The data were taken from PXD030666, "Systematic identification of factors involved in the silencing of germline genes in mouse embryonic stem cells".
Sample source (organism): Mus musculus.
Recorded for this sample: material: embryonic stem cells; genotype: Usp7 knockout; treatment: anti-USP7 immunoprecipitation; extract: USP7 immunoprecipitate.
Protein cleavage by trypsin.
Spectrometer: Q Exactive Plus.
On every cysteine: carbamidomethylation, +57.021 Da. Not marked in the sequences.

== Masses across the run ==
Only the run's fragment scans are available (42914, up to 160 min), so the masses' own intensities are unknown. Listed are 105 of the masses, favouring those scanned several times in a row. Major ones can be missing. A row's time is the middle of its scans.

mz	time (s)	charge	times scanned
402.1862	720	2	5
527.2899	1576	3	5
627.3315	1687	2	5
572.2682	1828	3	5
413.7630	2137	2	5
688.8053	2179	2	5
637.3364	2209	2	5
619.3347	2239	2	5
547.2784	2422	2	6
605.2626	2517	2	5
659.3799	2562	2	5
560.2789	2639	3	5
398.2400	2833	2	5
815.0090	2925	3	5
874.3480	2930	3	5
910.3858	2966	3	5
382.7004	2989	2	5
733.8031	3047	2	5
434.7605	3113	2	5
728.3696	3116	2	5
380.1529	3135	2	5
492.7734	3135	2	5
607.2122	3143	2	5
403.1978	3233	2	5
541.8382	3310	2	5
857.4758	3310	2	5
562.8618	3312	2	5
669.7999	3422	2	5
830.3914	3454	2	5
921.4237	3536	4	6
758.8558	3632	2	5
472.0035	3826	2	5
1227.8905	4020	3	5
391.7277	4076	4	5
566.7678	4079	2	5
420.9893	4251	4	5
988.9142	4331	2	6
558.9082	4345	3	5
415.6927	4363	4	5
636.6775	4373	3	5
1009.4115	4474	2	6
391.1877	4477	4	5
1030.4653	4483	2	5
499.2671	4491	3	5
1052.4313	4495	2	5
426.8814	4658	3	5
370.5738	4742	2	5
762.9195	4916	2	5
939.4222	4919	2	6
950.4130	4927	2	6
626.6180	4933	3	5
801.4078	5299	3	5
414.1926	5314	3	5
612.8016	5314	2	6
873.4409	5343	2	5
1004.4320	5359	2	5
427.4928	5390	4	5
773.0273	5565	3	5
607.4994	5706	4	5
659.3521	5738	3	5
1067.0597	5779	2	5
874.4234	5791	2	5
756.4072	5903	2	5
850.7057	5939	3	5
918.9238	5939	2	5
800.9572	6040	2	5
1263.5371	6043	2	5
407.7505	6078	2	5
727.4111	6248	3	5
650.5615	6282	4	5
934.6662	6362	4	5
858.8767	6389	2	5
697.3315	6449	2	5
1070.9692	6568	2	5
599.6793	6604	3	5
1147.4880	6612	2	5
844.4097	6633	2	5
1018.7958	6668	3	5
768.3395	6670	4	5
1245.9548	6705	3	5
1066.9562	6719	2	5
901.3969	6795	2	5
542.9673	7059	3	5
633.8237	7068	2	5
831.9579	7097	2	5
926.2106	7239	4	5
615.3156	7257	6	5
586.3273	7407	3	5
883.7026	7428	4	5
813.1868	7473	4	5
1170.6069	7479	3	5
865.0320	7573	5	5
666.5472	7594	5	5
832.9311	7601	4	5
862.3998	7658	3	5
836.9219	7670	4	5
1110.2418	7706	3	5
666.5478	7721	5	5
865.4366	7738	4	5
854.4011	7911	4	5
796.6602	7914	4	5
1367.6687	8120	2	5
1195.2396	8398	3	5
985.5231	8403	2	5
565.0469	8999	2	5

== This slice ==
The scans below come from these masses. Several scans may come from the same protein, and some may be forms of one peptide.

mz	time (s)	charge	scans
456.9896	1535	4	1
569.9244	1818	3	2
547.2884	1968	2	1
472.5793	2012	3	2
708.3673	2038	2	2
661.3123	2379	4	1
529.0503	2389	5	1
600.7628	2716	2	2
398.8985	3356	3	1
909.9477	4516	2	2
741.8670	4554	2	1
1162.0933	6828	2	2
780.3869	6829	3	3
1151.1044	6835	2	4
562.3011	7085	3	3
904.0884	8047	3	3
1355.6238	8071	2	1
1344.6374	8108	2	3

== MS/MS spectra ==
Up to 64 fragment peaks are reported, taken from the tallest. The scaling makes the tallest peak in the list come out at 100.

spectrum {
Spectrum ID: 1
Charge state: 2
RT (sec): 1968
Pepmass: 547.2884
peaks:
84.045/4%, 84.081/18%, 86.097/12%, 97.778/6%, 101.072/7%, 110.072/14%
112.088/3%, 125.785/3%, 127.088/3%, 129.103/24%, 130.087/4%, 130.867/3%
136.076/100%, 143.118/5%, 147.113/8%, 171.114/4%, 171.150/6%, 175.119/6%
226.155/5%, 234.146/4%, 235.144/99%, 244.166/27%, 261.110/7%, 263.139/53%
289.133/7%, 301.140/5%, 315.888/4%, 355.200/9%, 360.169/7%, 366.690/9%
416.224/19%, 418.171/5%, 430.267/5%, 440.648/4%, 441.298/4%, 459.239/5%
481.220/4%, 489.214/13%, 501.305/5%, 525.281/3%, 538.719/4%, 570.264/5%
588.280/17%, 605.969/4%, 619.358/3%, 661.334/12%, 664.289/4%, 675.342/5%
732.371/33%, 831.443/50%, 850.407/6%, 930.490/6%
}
Ion assignments:
* 147.113 = y1 +K
* 244.166 = y2 +P
* 501.305 = y4 +KE
* 661.334 = y5 +C
* 732.371 = y6 +A
* 366.690 = y6 2+
* 831.443 = y7 +V
* 416.224 = y7 2+
* 263.139 = b2 +YV
* 850.407 = b7
* 129.103 = y1-H2O
* 130.087 = y1-NH3
* 226.155 = y2-H2O
* 355.200 = y3-H2O
* 235.144 = a2
* 143.118 = internal-VA-CO
* 171.114 = internal-VA
* 289.133 = internal-CK
* 360.169 = internal-ACK
* 459.239 = internal-VACK
* 489.214 = internal-ACKE
* 84.045 = E-H2O immonium
* 84.081 = K-NH3 immonium
* 136.076 = Y immonium
Peptide matches:
1) YVVACKEPK (near certain, 99%)

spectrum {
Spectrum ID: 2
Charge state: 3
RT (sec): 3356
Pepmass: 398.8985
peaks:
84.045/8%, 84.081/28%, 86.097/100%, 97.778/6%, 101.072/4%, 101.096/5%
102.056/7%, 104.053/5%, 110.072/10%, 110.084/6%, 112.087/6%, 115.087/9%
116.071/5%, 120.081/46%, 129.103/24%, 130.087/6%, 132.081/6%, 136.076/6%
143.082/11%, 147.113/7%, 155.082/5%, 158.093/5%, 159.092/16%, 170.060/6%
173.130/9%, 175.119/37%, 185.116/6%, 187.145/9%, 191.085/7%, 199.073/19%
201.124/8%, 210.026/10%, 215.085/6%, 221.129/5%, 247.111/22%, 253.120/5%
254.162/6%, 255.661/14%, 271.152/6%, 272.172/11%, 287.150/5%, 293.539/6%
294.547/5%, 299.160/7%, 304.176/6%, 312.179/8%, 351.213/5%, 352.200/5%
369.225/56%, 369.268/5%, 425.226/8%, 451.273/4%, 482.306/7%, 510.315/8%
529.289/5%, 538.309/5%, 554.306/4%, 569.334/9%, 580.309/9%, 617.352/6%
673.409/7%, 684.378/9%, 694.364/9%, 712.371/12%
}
Ion assignments:
* 175.119 = y1 +R
* 272.172 = y2 +P
* 369.225 = y3 +P
* 185.116 = y3 2+
* 482.306 = y4 +L
* 569.334 = y5 +S
* 271.152 = b3 +GGR
* 425.226 = b5 +PG
* 538.309 = b6 +L
* 712.371 = b8 +SS
* 158.093 = y1-NH3
* 254.162 = y2-H2O
* 351.213 = y3-H2O
* 352.200 = y3-NH3
* 694.364 = b8-H2O
* 510.315 = a6
* 684.378 = a8
* 86.097 = L/I immonium
* 112.087 = R-NH3 immonium
Peptide matches:
1) GGRPGLSSLPPR picked at isotope +1 (very likely, 90%)

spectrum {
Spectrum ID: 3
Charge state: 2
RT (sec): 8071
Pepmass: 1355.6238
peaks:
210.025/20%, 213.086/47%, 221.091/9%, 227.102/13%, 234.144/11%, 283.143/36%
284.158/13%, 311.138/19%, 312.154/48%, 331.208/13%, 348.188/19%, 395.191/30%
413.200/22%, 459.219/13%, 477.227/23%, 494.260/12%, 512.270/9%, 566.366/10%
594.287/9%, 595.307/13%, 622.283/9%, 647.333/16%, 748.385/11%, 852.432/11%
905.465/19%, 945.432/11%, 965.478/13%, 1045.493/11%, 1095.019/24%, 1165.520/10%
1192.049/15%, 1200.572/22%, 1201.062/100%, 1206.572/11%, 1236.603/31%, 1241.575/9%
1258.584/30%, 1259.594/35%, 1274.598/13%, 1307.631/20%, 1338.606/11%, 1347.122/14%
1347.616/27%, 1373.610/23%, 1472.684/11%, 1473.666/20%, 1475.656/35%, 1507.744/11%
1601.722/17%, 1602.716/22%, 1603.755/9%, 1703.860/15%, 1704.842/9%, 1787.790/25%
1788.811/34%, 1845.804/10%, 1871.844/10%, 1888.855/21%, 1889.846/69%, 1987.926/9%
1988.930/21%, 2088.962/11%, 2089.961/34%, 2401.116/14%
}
Ion assignments:
* 234.144 = y2 +SK
* 348.188 = y3 +N
* 477.227 = y4 +E
* 647.333 = y6 +GI
* 748.385 = y7 +T
* 1236.603 = y12
* 1373.610 = y13 +D[+21.9819]
* 1472.684 = y14 +V
* 1601.722 = y15 +E
* 1787.790 = y16 +W
* 1888.855 = y17 +T
* 1987.926 = y18 +V
* 2088.962 = y19 +T
* 1200.572 = y22 2+ +PDV
* 311.138 = b2 +YF
* 622.283 = b5 +PDV
* 459.219 = y4-H2O
* 1871.844 = y17-NH3
* 1192.049 = y22-NH3 2+
* 283.143 = a2
* 594.287 = a5
* 1347.122 = precursor-NH3 2+
* 312.154 = internal-PDV
* 413.200 = internal-PDVT
* 512.270 = internal-PDVTV
* 1347.616 = precursor-NH3 2+ M+1
* 1602.716 = y15 M+1
* 1988.930 = y18 M+1
Peptide matches:
1) YFPDVTVTWEVDGTTQTTGIENSK, carrying a sodium ion in place of a proton (+21.982 Da) at an undetermined site (very likely, 90%)

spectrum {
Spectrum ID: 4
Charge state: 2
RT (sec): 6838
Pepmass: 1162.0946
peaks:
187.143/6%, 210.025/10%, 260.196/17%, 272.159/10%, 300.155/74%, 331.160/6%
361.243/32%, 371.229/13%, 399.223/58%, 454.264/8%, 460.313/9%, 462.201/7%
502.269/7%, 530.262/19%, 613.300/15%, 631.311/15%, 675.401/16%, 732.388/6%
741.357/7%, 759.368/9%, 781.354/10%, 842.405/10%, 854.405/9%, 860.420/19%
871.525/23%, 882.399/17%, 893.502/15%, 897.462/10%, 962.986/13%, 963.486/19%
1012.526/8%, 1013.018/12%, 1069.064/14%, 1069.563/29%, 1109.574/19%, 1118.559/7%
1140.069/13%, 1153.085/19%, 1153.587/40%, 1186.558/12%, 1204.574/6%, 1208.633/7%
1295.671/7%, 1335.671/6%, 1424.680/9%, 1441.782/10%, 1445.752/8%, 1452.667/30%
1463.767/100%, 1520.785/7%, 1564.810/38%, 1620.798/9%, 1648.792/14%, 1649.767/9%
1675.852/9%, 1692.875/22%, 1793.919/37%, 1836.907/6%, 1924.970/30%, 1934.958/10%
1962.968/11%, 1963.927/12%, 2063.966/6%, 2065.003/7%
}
Ion assignments:
* 260.196 = y2 +IK
* 361.243 = y3 +T
* 460.313 = y4 +V
* 675.401 = y7 +GGT
* 871.525 = y9 +PV
* 1109.574 = y11 +SE[+21.9819]
* 1208.633 = y12 +V
* 1295.671 = y13 +S
* 1463.767 = y15 +PA
* 732.388 = y15 2+
* 1564.810 = y16 +T
* 1692.875 = y17 +Q
* 1793.919 = y18 +T
* 897.462 = y18 2+
* 1924.970 = y19 +M
* 962.986 = y19 2+
* 1012.526 = y20 2+ +V
* 1069.064 = y21 2+ +I
* 300.155 = b3 +ADI
* 399.223 = b4 +V
* 530.262 = b5 +M
* 631.311 = b6 +T
* 759.368 = b7 +Q
* 860.420 = b8 +T
* 1452.667 = b14
* 1648.792 = b16 +PV
* 1962.968 = b20
* 2063.966 = b21 +T
* 1445.752 = y15-H2O
* 1675.852 = y17-NH3
* 613.300 = b6-H2O
* 741.357 = b7-H2O
* 842.405 = b8-H2O
* 272.159 = a3
* 371.229 = a4
* 502.269 = a5
* 1620.798 = a16
* 1934.958 = a20
* 1153.085 = precursor-H2O 2+
* 1153.587 = precursor-NH3 2+
* 331.160 = internal-TQT
* 462.201 = internal-MTQT
* 963.486 = y19 2+ M+1
* 1069.563 = y21 2+ M+1
Peptide matches:
1) ADIVMTQTPASVSEPVGGTVTIK + a sodium ion in place of a proton (+21.982 Da) (site open) (very likely, 90%)

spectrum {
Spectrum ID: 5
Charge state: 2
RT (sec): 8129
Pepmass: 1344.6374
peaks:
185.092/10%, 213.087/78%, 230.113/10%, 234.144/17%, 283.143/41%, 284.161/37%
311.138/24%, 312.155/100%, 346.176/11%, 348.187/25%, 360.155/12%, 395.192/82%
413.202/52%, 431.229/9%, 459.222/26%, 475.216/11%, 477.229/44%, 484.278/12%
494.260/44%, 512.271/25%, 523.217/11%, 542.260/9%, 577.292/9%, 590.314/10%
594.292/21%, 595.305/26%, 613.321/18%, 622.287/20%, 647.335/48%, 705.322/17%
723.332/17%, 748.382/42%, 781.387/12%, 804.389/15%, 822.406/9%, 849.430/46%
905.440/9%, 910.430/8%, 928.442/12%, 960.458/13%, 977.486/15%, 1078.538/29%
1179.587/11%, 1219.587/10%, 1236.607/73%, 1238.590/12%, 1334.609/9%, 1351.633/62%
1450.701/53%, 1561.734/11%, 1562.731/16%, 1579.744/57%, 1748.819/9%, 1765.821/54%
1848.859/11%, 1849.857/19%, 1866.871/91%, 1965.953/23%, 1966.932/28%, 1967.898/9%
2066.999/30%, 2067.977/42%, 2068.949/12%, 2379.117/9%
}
Relative to scan 3, the neutral mass is about 21.97 Da lighter. Shared peaks include scan 3's b2, b5, y2, y3, y4, y6, y7 and y12. Shifted by that mass: that scan's y13 to 1351.633, y14 to 1450.701, y15 to 1579.744, y16 to 1765.821, y17 to 1866.871.
Ion assignments:
* 234.144 = y2 +SK
* 348.187 = y3 +N
* 477.229 = y4 +E
* 590.314 = y5 +I
* 647.335 = y6 +G
* 748.382 = y7 +T
* 849.430 = y8 +T
* 977.486 = y9 +Q
* 1078.538 = y10 +T
* 1179.587 = y11 +T
* 1236.607 = y12 +G
* 1351.633 = y13 +D
* 1450.701 = y14 +V
* 1579.744 = y15 +E
* 1765.821 = y16 +W
* 1866.871 = y17 +T
* 1965.953 = y18 +V
* 2066.999 = y19 +T
* 311.138 = b2 +YF
* 523.217 = b4 +PD
* 622.287 = b5 +V
* 723.332 = b6 +T
* 822.406 = b7 +V
* 459.222 = y4-H2O
* 960.458 = y9-NH3
* 1219.587 = y12-NH3
* 1334.609 = y13-NH3
* 1561.734 = y15-H2O
* 1562.731 = y15-NH3
* 1848.859 = y17-H2O
* 1849.857 = y17-NH3
* 705.322 = b6-H2O
* 804.389 = b7-H2O
* 905.440 = b8-H2O
* 283.143 = a2
* 594.292 = a5
* 185.092 = internal-PD-CO
* 213.087 = internal-PD
* 230.113 = internal-TQ
* 312.155 = internal-PDV
* 360.155 = internal-FPD
* 413.202 = internal-PDVT
* 512.271 = internal-PDVTV
* 613.321 = internal-PDVTVT
Peptide matches:
1) YFPDVTVTWEVDGTTQTTGIENSK (near certain, 99%)

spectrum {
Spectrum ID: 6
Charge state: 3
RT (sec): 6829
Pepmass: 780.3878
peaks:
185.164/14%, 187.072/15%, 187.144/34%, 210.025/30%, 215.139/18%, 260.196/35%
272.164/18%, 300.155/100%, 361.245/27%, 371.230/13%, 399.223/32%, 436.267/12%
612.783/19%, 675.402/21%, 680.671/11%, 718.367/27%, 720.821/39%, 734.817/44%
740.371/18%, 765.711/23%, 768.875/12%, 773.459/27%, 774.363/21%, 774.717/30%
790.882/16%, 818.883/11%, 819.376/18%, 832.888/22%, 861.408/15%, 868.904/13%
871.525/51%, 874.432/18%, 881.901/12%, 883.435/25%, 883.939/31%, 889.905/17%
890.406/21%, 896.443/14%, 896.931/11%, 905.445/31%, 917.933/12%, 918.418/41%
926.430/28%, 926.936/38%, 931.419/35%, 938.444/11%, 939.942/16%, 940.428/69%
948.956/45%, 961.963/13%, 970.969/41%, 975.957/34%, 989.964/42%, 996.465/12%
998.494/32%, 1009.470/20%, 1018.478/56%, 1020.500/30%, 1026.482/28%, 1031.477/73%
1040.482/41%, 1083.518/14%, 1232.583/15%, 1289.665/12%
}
Ion assignments:
* 260.196 = y2 +IK
* 361.245 = y3 +T
* 675.402 = y7
* 871.525 = y9 +PV
* 436.267 = y9 2+
* 740.371 = y15 2+
* 905.445 = y18 2+ +TQT
* 970.969 = y19 2+ +M
* 1020.500 = y20 2+ +V
* 680.671 = y20 3+
* 718.367 = y21 3+ +I
* 187.072 = b2 +AD
* 300.155 = b3 +I
* 399.223 = b4 +V
* 896.443 = y18-H2O 2+
* 896.931 = y18-NH3 2+
* 961.963 = y19-H2O 2+
* 272.164 = a3
* 371.230 = a4
* 774.717 = precursor-NH3 3+
Peptide matches:
1) ADIVMTQTPASVSEPVGGTVTIK and a calcium ion in place of two protons (+37.947 Da), position not fixed by the fragments (toss-up, 40%)

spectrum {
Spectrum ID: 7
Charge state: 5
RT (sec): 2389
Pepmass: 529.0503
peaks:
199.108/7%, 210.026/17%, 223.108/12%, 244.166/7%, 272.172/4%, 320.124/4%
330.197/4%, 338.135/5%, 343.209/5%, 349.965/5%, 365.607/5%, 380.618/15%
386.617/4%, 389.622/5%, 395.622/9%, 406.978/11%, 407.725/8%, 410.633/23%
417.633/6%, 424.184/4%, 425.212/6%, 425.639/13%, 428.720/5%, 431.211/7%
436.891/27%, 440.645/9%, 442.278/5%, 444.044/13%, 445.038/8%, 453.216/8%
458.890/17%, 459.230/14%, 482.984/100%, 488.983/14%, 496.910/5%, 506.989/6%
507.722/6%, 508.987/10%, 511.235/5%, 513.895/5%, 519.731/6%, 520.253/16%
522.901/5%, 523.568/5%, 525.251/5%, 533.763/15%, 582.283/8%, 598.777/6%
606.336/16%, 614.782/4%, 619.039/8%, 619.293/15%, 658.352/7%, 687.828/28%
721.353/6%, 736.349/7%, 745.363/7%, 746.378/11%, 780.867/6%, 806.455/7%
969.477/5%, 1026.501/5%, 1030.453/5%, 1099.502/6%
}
Ion assignments:
* 272.172 = y2 +PR
* 343.209 = y3 +A
* 442.278 = y4 +V
* 658.352 = y6 +ES
* 969.477 = y9 +SHS
* 1026.501 = y10 +G
* 582.283 = y11 2+ +H
* 687.828 = y13 2+ +PN
* 458.890 = y13 3+
* 780.867 = y15 2+ +AD
* 1030.453 = y20 2+
Peptide matches:
1) APPTSKPEDSAADPNHGSHSESVAPR (very likely, 90%)

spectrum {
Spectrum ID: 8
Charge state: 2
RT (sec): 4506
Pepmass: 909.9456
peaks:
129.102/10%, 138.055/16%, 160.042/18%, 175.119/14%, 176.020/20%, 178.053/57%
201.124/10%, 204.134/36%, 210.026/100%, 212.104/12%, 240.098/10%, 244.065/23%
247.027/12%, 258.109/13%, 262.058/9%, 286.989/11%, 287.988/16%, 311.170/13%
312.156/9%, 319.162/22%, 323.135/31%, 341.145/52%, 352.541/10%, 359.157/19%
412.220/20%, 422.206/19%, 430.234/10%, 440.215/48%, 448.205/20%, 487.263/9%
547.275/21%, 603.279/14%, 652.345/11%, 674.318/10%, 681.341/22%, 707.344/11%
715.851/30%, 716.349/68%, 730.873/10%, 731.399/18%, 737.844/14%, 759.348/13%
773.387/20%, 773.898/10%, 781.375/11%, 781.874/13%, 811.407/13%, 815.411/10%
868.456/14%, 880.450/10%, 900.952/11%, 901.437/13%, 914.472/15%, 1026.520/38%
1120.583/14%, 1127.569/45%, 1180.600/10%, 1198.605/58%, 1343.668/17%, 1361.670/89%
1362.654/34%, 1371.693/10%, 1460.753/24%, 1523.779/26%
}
Ion assignments:
* 204.134 = y2 +GK
* 319.162 = y3 +D
* 448.205 = y4 +E
* 547.275 = y5 +V
* 731.399 = y7 +AL
* 868.456 = y8 +H
* 1026.520 = y10 +GT
* 1127.569 = y11 +T
* 1198.605 = y12 +A
* 1361.670 = y13 +Y
* 681.341 = y13 2+
* 1460.753 = y14 +V
* 730.873 = y14 2+
* 258.109 = b3 +EGA
* 359.157 = b4 +T
* 1371.693 = b14
* 129.102 = y1-H2O
* 1180.600 = y12-H2O
* 1343.668 = y13-H2O
* 240.098 = b3-H2O
* 341.145 = b4-H2O
* 440.215 = b5-H2O
* 603.279 = b6-H2O
* 674.318 = b7-H2O
* 900.952 = precursor-H2O 2+
* 901.437 = precursor-NH3 2+
* 201.124 = internal-TV
Peptide matches:
1) EGATVYATGTHALVEDGK (near certain, 99%)

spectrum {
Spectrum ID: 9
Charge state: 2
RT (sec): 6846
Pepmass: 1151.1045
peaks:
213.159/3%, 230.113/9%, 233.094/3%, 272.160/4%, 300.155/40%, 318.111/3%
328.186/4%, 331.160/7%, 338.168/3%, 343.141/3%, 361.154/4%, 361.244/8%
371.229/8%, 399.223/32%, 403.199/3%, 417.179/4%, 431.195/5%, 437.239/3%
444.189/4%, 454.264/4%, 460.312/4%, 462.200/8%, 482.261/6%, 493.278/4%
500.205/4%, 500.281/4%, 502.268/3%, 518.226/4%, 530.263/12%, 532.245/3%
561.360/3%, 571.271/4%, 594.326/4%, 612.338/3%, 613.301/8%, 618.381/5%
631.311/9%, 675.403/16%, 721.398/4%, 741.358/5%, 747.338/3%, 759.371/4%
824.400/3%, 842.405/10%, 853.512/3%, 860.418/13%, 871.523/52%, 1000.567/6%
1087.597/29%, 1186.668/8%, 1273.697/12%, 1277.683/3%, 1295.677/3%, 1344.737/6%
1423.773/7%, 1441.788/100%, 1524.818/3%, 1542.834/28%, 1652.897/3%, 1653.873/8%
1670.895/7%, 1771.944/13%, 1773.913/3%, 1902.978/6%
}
Against scan 4, this peptide measures about 21.98 Da lighter. The peaks in common include scan 4's b5, b6, b7, b8, y3, y4, y7 and y9. Moved by the same mass, divided by the ion's charge: scan 4's y11 to 1087.597, y12 to 1186.668, y13 to 1273.697, y15 to 1441.788, y15 2+ to 721.398.
Ion assignments:
* 361.244 = y3 +TIK
* 460.312 = y4 +V
* 561.360 = y5 +T
* 618.381 = y6 +G
* 675.403 = y7 +G
* 871.523 = y9 +PV
* 1000.567 = y10 +E
* 1087.597 = y11 +S
* 1186.668 = y12 +V
* 1273.697 = y13 +S
* 1344.737 = y14 +A
* 1441.788 = y15 +P
* 721.398 = y15 2+
* 1542.834 = y16 +T
* 1670.895 = y17 +Q
* 1771.944 = y18 +T
* 1902.978 = y19 +M
* 300.155 = b3 +ADI
* 399.223 = b4 +V
* 530.263 = b5 +M
* 631.311 = b6 +T
* 759.371 = b7 +Q
* 860.418 = b8 +T
* 853.512 = y9-H2O
* 1423.773 = y15-H2O
* 1524.818 = y16-H2O
* 1652.897 = y17-H2O
* 1653.873 = y17-NH3
* 613.301 = b6-H2O
* 741.358 = b7-H2O
* 842.405 = b8-H2O
* 272.160 = a3
* 371.229 = a4
* 502.268 = a5
* 213.159 = internal-IV
* 230.113 = internal-TQ
* 233.094 = internal-MT
* 328.186 = internal-DIV
* 331.160 = internal-TQT
* 343.141 = internal-MTQ-H2O
* 361.154 = internal-MTQ
* 462.200 = internal-MTQT
* 571.271 = internal-PASVSE
Peptide matches:
1) ADIVMTQTPASVSEPVGGTVTIK (near certain, 99%)

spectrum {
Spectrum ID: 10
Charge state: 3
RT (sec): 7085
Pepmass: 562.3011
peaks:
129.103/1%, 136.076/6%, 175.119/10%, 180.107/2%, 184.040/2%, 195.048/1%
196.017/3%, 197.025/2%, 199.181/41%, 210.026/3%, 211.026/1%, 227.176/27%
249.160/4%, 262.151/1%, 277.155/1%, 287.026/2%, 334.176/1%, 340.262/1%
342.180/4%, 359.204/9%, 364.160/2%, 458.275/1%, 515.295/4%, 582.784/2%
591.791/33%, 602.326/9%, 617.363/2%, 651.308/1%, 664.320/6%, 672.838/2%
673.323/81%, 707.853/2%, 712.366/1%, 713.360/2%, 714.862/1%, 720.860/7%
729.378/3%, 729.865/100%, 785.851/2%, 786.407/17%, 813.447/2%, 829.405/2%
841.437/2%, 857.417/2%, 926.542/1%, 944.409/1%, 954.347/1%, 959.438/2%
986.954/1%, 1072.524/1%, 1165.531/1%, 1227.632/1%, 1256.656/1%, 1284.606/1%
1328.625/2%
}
Ion assignments:
* 175.119 = y1 +R
* 262.151 = y2 +S
* 673.323 = y12 2+
* 729.865 = y13 2+ +L
* 786.407 = y14 2+ +L
* 227.176 = b2 +LL
* 340.262 = b3 +L
* 664.320 = y12-H2O 2+
* 720.860 = y13-H2O 2+
* 199.181 = a2
* 334.176 = internal-VFS
Peptide matches:
1) LLLPLDSQSSTVFSR and a sodium ion in place of a proton (+21.982 Da), position not fixed by the fragments (toss-up, 40%)

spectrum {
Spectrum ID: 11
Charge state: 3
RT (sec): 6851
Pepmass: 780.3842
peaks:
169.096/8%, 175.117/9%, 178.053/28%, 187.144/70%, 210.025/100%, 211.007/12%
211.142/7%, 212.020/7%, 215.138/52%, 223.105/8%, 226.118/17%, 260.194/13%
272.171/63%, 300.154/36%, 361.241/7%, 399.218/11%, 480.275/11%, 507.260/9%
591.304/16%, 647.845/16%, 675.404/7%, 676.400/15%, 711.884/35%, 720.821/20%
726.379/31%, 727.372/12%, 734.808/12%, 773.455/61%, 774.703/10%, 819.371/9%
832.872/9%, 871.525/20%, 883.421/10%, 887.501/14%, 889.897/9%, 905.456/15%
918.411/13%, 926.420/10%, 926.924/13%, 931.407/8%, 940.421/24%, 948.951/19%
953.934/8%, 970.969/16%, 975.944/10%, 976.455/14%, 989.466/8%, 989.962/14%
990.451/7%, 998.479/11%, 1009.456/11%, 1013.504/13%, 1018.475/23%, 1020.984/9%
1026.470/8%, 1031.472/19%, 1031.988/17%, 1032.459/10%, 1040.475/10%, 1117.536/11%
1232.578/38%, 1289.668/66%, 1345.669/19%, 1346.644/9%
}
Ion assignments:
* 260.194 = y2 +IK
* 361.241 = y3 +T
* 675.404 = y7
* 871.525 = y9 +PV
* 905.456 = y18 2+
* 970.969 = y19 2+ +M
* 300.154 = b3 +ADI
* 399.218 = b4 +V
* 774.703 = precursor-NH3 3+
Peptide matches:
1) ADIVMTQTPASVSEPVGGTVTIK plus a calcium ion in place of two protons (+37.947 Da), site not determined (toss-up, 40%)

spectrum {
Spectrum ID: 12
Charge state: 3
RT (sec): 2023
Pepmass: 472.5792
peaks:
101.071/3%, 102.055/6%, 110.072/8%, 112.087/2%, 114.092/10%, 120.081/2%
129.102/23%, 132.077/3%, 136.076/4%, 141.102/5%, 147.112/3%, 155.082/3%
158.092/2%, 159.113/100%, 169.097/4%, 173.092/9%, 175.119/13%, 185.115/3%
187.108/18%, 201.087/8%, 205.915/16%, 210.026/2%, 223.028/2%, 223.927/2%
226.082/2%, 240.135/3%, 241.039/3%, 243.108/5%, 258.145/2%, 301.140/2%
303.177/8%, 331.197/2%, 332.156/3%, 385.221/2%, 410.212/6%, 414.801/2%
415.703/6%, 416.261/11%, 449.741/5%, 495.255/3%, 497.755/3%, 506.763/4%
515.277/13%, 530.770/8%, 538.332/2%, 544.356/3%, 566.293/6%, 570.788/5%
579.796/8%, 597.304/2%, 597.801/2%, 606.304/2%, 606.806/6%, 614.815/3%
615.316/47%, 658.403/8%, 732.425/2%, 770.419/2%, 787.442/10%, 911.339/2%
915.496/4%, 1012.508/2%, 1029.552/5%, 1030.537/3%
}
Ion assignments:
* 175.119 = y1 +R
* 303.177 = y2 +Q
* 416.261 = y3 +L
* 544.356 = y4 +K
* 658.403 = y5 +N
* 787.442 = y6 +E
* 915.496 = y7 +Q
* 1029.552 = y8 +N
* 515.277 = y8 2+
* 579.796 = y9 2+ +E
* 615.316 = y10 2+ +A
* 187.108 = b2 +SV
* 258.145 = b3 +A
* 158.092 = y1-NH3
* 770.419 = y6-NH3
* 385.221 = y6-H2O 2+
* 449.741 = y7-NH3 2+
* 1012.508 = y8-NH3
* 506.763 = y8-NH3 2+
* 570.788 = y9-H2O 2+
* 606.304 = y10-H2O 2+
* 606.806 = y10-NH3 2+
* 169.097 = b2-H2O
* 240.135 = b3-H2O
* 159.113 = a2
* 173.092 = internal-AE-CO
* 201.087 = internal-AE
* 243.108 = internal-NQ
* 101.071 = Q immonium
* 102.055 = E immonium
* 112.087 = R-NH3 immonium
Peptide matches:
1) SVAENQENKLQR (near certain, 99%)

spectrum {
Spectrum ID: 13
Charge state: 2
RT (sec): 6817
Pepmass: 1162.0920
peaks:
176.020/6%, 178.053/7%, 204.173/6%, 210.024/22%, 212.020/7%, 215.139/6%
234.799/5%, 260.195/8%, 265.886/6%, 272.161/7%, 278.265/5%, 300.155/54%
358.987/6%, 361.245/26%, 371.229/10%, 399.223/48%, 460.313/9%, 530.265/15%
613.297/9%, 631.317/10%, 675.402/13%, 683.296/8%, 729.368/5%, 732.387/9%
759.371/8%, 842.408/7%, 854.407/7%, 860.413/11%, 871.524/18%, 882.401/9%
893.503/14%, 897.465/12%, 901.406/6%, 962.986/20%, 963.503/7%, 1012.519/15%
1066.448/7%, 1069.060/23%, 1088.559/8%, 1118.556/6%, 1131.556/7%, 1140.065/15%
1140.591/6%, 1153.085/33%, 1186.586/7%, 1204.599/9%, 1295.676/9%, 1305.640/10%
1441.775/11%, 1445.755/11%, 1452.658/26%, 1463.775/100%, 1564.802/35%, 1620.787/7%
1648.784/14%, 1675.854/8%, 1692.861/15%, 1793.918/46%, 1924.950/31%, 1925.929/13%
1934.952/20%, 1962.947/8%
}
Same precursor as scan 4 and at about the same time. Recurring here: that scan's y16, y17, y18, y18 2+, y19, y19 2+, y20 2+ and y21 2+.
Ion assignments:
* 260.195 = y2 +IK
* 361.245 = y3 +T
* 460.313 = y4 +V
* 675.402 = y7 +GGT
* 871.524 = y9 +PV
* 1295.676 = y13
* 1463.775 = y15 +PA
* 732.387 = y15 2+
* 1564.802 = y16 +T
* 1692.861 = y17 +Q
* 1793.918 = y18 +T
* 897.465 = y18 2+
* 1924.950 = y19 +M
* 962.986 = y19 2+
* 1012.519 = y20 2+ +V
* 1069.060 = y21 2+ +I
* 300.155 = b3 +ADI
* 399.223 = b4 +V
* 530.265 = b5 +M
* 631.317 = b6 +T
* 759.371 = b7 +Q
* 860.413 = b8 +T
* 1452.658 = b14
* 1648.784 = b16 +PV
* 1962.947 = b20
* 1445.755 = y15-H2O
* 1675.854 = y17-NH3
* 613.297 = b6-H2O
* 842.408 = b8-H2O
* 272.161 = a3
* 371.229 = a4
* 1620.787 = a16
* 1934.952 = a20
* 1153.085 = precursor-H2O 2+
* 215.139 = internal-TI
Peptide matches:
1) ADIVMTQTPASVSEPVGGTVTIK with a sodium ion in place of a proton (+21.982 Da); the site is not settled (very likely, 90%)

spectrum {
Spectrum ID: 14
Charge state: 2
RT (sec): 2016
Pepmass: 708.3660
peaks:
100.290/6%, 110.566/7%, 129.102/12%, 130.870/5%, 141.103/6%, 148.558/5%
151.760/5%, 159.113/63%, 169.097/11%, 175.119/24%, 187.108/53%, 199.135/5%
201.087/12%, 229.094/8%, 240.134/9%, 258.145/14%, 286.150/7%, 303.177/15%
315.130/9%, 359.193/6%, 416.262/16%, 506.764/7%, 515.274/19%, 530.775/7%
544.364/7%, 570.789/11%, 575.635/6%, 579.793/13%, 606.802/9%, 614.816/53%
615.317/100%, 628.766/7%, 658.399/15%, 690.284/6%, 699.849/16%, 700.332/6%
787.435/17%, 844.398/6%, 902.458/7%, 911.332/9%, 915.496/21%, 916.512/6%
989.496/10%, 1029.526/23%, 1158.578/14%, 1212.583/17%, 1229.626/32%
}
Same neutral mass as scan 12, at another charge and at about the same time. Shared peaks include scan 12's y3, y4, y5, y6, y7, y8 2+, y9 2+ and y10 2+.
Ion assignments:
* 175.119 = y1 +R
* 303.177 = y2 +Q
* 416.262 = y3 +L
* 544.364 = y4 +K
* 658.399 = y5 +N
* 787.435 = y6 +E
* 915.496 = y7 +Q
* 1029.526 = y8 +N
* 515.274 = y8 2+
* 1158.578 = y9 +E
* 579.793 = y9 2+
* 1229.626 = y10 +A
* 615.317 = y10 2+
* 187.108 = b2 +SV
* 258.145 = b3 +A
* 286.150 = y2-NH3
* 506.764 = y8-NH3 2+
* 570.789 = y9-H2O 2+
* 1212.583 = y10-NH3
* 606.802 = y10-NH3 2+
* 169.097 = b2-H2O
* 240.134 = b3-H2O
* 159.113 = a2
* 699.849 = precursor-NH3 2+
* 201.087 = internal-AE
* 315.130 = internal-AEN
Peptide matches:
1) SVAENQENKLQR (near certain, 99%)

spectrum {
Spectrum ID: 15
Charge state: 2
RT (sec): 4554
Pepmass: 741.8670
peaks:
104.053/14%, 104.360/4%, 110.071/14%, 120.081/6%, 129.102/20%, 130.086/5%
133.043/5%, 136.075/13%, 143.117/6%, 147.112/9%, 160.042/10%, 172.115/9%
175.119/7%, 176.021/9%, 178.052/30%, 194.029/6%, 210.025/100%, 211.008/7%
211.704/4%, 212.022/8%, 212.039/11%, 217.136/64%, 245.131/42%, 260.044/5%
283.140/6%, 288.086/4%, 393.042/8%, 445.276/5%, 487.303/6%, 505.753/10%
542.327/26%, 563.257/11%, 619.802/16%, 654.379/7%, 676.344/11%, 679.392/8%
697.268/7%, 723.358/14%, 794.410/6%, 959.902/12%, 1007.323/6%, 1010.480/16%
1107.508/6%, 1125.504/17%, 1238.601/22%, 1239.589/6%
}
Ion assignments:
* 147.112 = y1 +K
* 445.276 = y4 +GQL
* 542.327 = y5 +P
* 679.392 = y6 +H
* 794.410 = y7 +D
* 1010.480 = y9 +SE
* 505.753 = y9 2+
* 1125.504 = y10 +D
* 563.257 = y10 2+
* 1238.601 = y11 +L
* 619.802 = y11 2+
* 676.344 = y12 2+ +L
* 245.131 = b2 +ML
* 129.102 = y1-H2O
* 130.086 = y1-NH3
* 1107.508 = y10-H2O
* 217.136 = a2
* 283.140 = internal-PGQ
* 104.053 = M immonium
* 110.071 = H immonium
Peptide matches:
1) MLLDSEDHPGQLK (near certain, 99%)

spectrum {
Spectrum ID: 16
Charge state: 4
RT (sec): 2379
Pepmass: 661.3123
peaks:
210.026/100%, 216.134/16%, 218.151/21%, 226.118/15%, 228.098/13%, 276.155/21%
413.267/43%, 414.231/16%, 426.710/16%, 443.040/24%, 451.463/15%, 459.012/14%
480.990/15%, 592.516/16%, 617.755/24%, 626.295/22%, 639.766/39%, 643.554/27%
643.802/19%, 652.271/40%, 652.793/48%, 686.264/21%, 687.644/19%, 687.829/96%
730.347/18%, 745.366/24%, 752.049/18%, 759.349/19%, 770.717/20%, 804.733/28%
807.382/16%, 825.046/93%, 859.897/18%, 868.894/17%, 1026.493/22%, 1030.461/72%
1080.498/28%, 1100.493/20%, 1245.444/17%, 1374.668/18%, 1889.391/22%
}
Ion assignments:
* 1026.493 = y10
* 1374.668 = y13 +PNH
* 687.829 = y13 2+
* 859.897 = y17 2+
* 1030.461 = y20 2+ +PED
* 825.046 = y24 3+
* 1100.493 = b22 2+
* 807.382 = y16-H2O 2+
Peptide matches:
1) APPTSKPEDSAADPNHGSHSESVAPR picked at isotope +1 (toss-up, 60%)

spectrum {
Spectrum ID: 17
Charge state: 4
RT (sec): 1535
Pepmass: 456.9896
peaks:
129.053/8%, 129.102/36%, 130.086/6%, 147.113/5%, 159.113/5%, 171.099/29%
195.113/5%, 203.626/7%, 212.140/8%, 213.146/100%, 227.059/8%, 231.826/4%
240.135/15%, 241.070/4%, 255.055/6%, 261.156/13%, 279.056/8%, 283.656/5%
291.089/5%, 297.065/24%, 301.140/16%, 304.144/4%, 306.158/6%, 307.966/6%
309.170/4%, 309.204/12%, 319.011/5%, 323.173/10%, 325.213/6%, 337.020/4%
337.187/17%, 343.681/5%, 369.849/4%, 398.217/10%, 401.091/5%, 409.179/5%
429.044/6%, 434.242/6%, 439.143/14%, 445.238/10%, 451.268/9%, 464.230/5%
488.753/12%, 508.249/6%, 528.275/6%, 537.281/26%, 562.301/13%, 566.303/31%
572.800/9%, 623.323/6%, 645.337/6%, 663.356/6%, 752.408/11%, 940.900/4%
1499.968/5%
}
Ion assignments:
* 147.113 = y1 +K
* 261.156 = y2 +N
* 398.217 = y3 +H
* 566.303 = y5 +PA
* 283.656 = y5 2+
* 445.238 = y8 2+ +HSV
* 488.753 = y9 2+ +S
* 572.800 = y11 2+ +AP
* 623.323 = y12 2+ +T
* 537.281 = b10 2+
* 129.102 = y1-H2O
* 130.086 = y1-NH3
* 240.135 = b2-H2O
* 337.187 = b3-H2O
* 434.242 = b4-H2O
* 562.301 = b5-H2O
* 663.356 = b6-H2O
* 528.275 = b10-H2O 2+
* 306.158 = internal-PAH
* 323.173 = internal-PPQ
* 451.268 = internal-KPPQ
Peptide matches:
1) EKPPQTAPSHSVPAHNK (near certain, 99%)

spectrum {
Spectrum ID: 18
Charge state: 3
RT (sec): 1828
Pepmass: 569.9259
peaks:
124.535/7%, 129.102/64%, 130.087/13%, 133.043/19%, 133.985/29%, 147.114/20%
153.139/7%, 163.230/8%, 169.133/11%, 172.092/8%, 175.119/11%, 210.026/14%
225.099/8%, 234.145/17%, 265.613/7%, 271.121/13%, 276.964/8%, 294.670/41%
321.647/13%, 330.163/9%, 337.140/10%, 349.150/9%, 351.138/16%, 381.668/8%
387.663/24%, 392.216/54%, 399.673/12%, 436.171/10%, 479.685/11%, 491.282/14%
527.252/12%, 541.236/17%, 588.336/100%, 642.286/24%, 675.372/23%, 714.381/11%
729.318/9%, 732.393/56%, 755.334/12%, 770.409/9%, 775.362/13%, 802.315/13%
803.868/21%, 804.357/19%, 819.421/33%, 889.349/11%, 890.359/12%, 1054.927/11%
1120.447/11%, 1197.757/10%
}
Ion assignments:
* 147.114 = y1 +K
* 234.145 = y2 +S
* 392.216 = y4 +GT
* 491.282 = y5 +V
* 588.336 = y6 +P
* 294.670 = y6 2+
* 675.372 = y7 +S
* 732.393 = y8 +G
* 819.421 = y9 +S
* 755.334 = y15 2+
* 803.868 = y16 2+ +P
* 527.252 = b5
* 642.286 = b6 +D
* 321.647 = b6 2+
* 802.315 = b7 +C
* 889.349 = b8 +S
* 1120.447 = b11 +SGS
* 129.102 = y1-H2O
* 130.087 = y1-NH3
* 714.381 = y8-H2O
* 436.171 = b8-H2O 2+
* 479.685 = b9-H2O 2+
* 541.236 = internal-PDRGD
* 133.043 = C(cam) immonium
* 890.359 = b8 M+1
Peptide matches:
1) TPDRGDCSSGSPVGTSK (near certain, 99%)

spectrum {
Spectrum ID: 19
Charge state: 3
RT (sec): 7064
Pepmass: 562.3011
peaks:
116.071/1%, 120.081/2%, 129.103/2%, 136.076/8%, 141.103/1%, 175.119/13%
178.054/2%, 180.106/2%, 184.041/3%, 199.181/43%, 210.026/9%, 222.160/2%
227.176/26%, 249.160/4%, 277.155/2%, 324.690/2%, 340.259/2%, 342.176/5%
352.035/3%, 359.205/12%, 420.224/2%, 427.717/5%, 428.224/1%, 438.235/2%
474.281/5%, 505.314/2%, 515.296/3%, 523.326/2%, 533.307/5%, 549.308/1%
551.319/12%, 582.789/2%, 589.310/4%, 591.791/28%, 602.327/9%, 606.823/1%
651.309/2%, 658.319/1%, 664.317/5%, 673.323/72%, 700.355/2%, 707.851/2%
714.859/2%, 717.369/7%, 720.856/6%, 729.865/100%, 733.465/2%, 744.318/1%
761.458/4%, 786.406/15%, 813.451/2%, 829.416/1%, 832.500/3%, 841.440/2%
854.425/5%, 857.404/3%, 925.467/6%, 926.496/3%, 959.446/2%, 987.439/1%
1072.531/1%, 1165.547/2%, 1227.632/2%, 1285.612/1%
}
Ion assignments: none made
Peptide matches: unidentified

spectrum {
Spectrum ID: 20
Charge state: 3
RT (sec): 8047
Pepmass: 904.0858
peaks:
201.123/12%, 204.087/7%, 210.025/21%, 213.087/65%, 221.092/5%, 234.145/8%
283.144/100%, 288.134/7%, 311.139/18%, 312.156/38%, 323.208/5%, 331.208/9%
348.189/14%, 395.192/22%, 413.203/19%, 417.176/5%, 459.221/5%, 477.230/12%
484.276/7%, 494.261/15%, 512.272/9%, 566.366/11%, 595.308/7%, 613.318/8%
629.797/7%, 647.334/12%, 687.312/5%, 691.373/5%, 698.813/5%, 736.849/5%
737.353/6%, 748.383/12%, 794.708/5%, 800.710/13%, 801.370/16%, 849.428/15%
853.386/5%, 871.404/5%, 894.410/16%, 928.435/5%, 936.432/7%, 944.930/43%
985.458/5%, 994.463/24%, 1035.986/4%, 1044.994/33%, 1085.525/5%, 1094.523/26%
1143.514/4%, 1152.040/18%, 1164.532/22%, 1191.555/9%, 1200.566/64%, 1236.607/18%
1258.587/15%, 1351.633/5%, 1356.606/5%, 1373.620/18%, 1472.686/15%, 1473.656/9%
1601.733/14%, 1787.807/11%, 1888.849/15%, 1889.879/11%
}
The same neutral mass as scan 3, in a different charge state and at about the same time. Shared peaks include that scan's y7, y12, y13, y14, y15, y16, y17 and y22 2+.
Ion assignments:
* 234.145 = y2 +SK
* 348.189 = y3 +N
* 477.230 = y4 +E
* 647.334 = y6 +GI
* 748.383 = y7 +T
* 849.428 = y8 +T
* 1236.607 = y12
* 1373.620 = y13 +D[+21.9819]
* 687.312 = y13 2+
* 1472.686 = y14 +V
* 736.849 = y14 2+
* 1601.733 = y15 +E
* 801.370 = y15 2+
* 1787.807 = y16 +W
* 894.410 = y16 2+
* 1888.849 = y17 +T
* 944.930 = y17 2+
* 994.463 = y18 2+ +V
* 1044.994 = y19 2+ +T
* 1094.523 = y20 2+ +V
* 1152.040 = y21 2+ +D
* 1200.566 = y22 2+ +P
* 800.710 = y22 3+
* 311.139 = b2 +YF
* 459.221 = y4-H2O
* 1356.606 = y13-NH3
* 985.458 = y18-H2O 2+
* 1035.986 = y19-H2O 2+
* 1085.525 = y20-H2O 2+
* 1143.514 = y21-NH3 2+
* 1191.555 = y22-H2O 2+
* 283.144 = a2
* 201.123 = internal-VT
* 213.087 = internal-PD
* 288.134 = internal-TW
* 312.156 = internal-PDV
* 413.203 = internal-PDVT
* 417.176 = internal-TWE
* 512.272 = internal-PDVTV
* 613.318 = internal-PDVTVT
* 737.353 = y14 2+ M+1
Peptide matches:
1) YFPDVTVTWEVDGTTQTTGIENSK plus a sodium ion in place of a proton (+21.982 Da), site not determined (very likely, 90%)

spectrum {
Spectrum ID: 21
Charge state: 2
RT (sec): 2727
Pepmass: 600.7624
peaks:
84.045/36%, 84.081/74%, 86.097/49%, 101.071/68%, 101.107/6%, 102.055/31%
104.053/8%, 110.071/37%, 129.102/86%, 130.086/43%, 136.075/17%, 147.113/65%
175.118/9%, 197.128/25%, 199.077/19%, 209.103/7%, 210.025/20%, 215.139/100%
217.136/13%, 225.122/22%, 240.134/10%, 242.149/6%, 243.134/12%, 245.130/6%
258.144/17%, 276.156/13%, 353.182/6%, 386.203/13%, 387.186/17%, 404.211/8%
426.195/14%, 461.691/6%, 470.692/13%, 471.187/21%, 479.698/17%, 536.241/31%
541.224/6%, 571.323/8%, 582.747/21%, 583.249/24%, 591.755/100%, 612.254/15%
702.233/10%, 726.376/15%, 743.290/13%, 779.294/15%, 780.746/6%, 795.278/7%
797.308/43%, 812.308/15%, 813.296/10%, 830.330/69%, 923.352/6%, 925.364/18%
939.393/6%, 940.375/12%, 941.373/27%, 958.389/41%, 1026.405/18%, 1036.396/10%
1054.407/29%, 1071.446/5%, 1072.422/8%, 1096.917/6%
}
Ion assignments:
* 147.113 = y1 +K
* 276.156 = y2 +E
* 404.211 = y3 +Q
* 541.224 = y4 +D[+21.9819]
* 612.254 = y5 +A
* 743.290 = y6 +M
* 830.330 = y7 +S
* 958.389 = y8 +Q
* 479.698 = y8 2+
* 536.241 = y9 2+ +L
* 243.134 = b2 +EL
* 797.308 = b7
* 925.364 = b8 +Q
* 1054.407 = b9 +E
* 129.102 = y1-H2O
* 130.086 = y1-NH3
* 258.144 = y2-H2O
* 386.203 = y3-H2O
* 387.186 = y3-NH3
* 812.308 = y7-H2O
* 813.296 = y7-NH3
* 940.375 = y8-H2O
* 941.373 = y8-NH3
* 470.692 = y8-H2O 2+
* 471.187 = y8-NH3 2+
* 225.122 = b2-H2O
* 353.182 = b3-H2O
* 779.294 = b7-H2O
* 1036.396 = b9-H2O
* 102.055 = a1
* 215.139 = a2
* 591.755 = precursor-H2O 2+
* 242.149 = internal-LQ
* 84.045 = E-H2O immonium
* 84.081 = K-NH3 immonium
* 86.097 = L/I immonium
* 101.071 = Q immonium
* 101.107 = K immonium
* 104.053 = M immonium
Peptide matches:
1) ELQSMADQEK, carrying a sodium ion in place of a proton (+21.982 Da) at an undetermined site (very likely, 90%)

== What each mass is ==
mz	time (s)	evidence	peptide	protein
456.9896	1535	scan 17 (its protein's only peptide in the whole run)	EKPPQTAPSHSVPAHNK	Ckap2l (rests on one peptide)
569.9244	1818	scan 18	TPDRGDCSSGSPVGTSK	Nsd1
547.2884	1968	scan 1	YVVACKEPK	Sgf29
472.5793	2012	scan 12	SVAENQENKLQR	Med17
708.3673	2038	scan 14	SVAENQENKLQR	Med17
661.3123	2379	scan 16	APPTSKPEDSAADPNHGSHSESVAPR picked at isotope +1 (uncertain)	Nsd1, if the peptide is right
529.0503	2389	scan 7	APPTSKPEDSAADPNHGSHSESVAPR	Nsd1
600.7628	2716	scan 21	ELQSMADQEK plus a sodium ion in place of a proton (+21.982 Da), site not determined	Pycr2
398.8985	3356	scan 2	GGRPGLSSLPPR picked at isotope +1	-
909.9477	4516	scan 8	EGATVYATGTHALVEDGK	Pycr2
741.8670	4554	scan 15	MLLDSEDHPGQLK	Pycr2
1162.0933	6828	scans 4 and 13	ADIVMTQTPASVSEPVGGTVTIK + a sodium ion in place of a proton (+21.982 Da) (site open)	-
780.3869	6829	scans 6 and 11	ADIVMTQTPASVSEPVGGTVTIK plus a calcium ion in place of two protons (+37.947 Da), site not determined (only a guess)	-
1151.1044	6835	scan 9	ADIVMTQTPASVSEPVGGTVTIK	-
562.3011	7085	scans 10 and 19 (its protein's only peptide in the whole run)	LLLPLDSQSSTVFSR, carrying a sodium ion in place of a proton (+21.982 Da) at an undetermined site (only a guess)	ETS-related transcription factor ERF (Q923H7), if the peptide is right (rests on one peptide)
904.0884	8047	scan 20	YFPDVTVTWEVDGTTQTTGIENSK with a sodium ion in place of a proton (+21.982 Da); the site is not settled	-
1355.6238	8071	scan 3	YFPDVTVTWEVDGTTQTTGIENSK + a sodium ion in place of a proton (+21.982 Da) (site open)	-
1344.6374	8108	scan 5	YFPDVTVTWEVDGTTQTTGIENSK	-

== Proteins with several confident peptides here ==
- Scans 7 and 18: 2 peptides of Histone-lysine N-methyltransferase, H3 lysine-36 specific (Nsd1, O88491). These scans cover residues 834-850 and 1106-1131 of its 2588 residues. Scan 16 may belong here too.
- Scans 8, 15 and 21: 3 peptides of Pyrroline-5-carboxylate reductase 2 (Pycr2, Q922Q4). These scans cover residues 130-147, 216-228 and 267-276 of its 320 residues.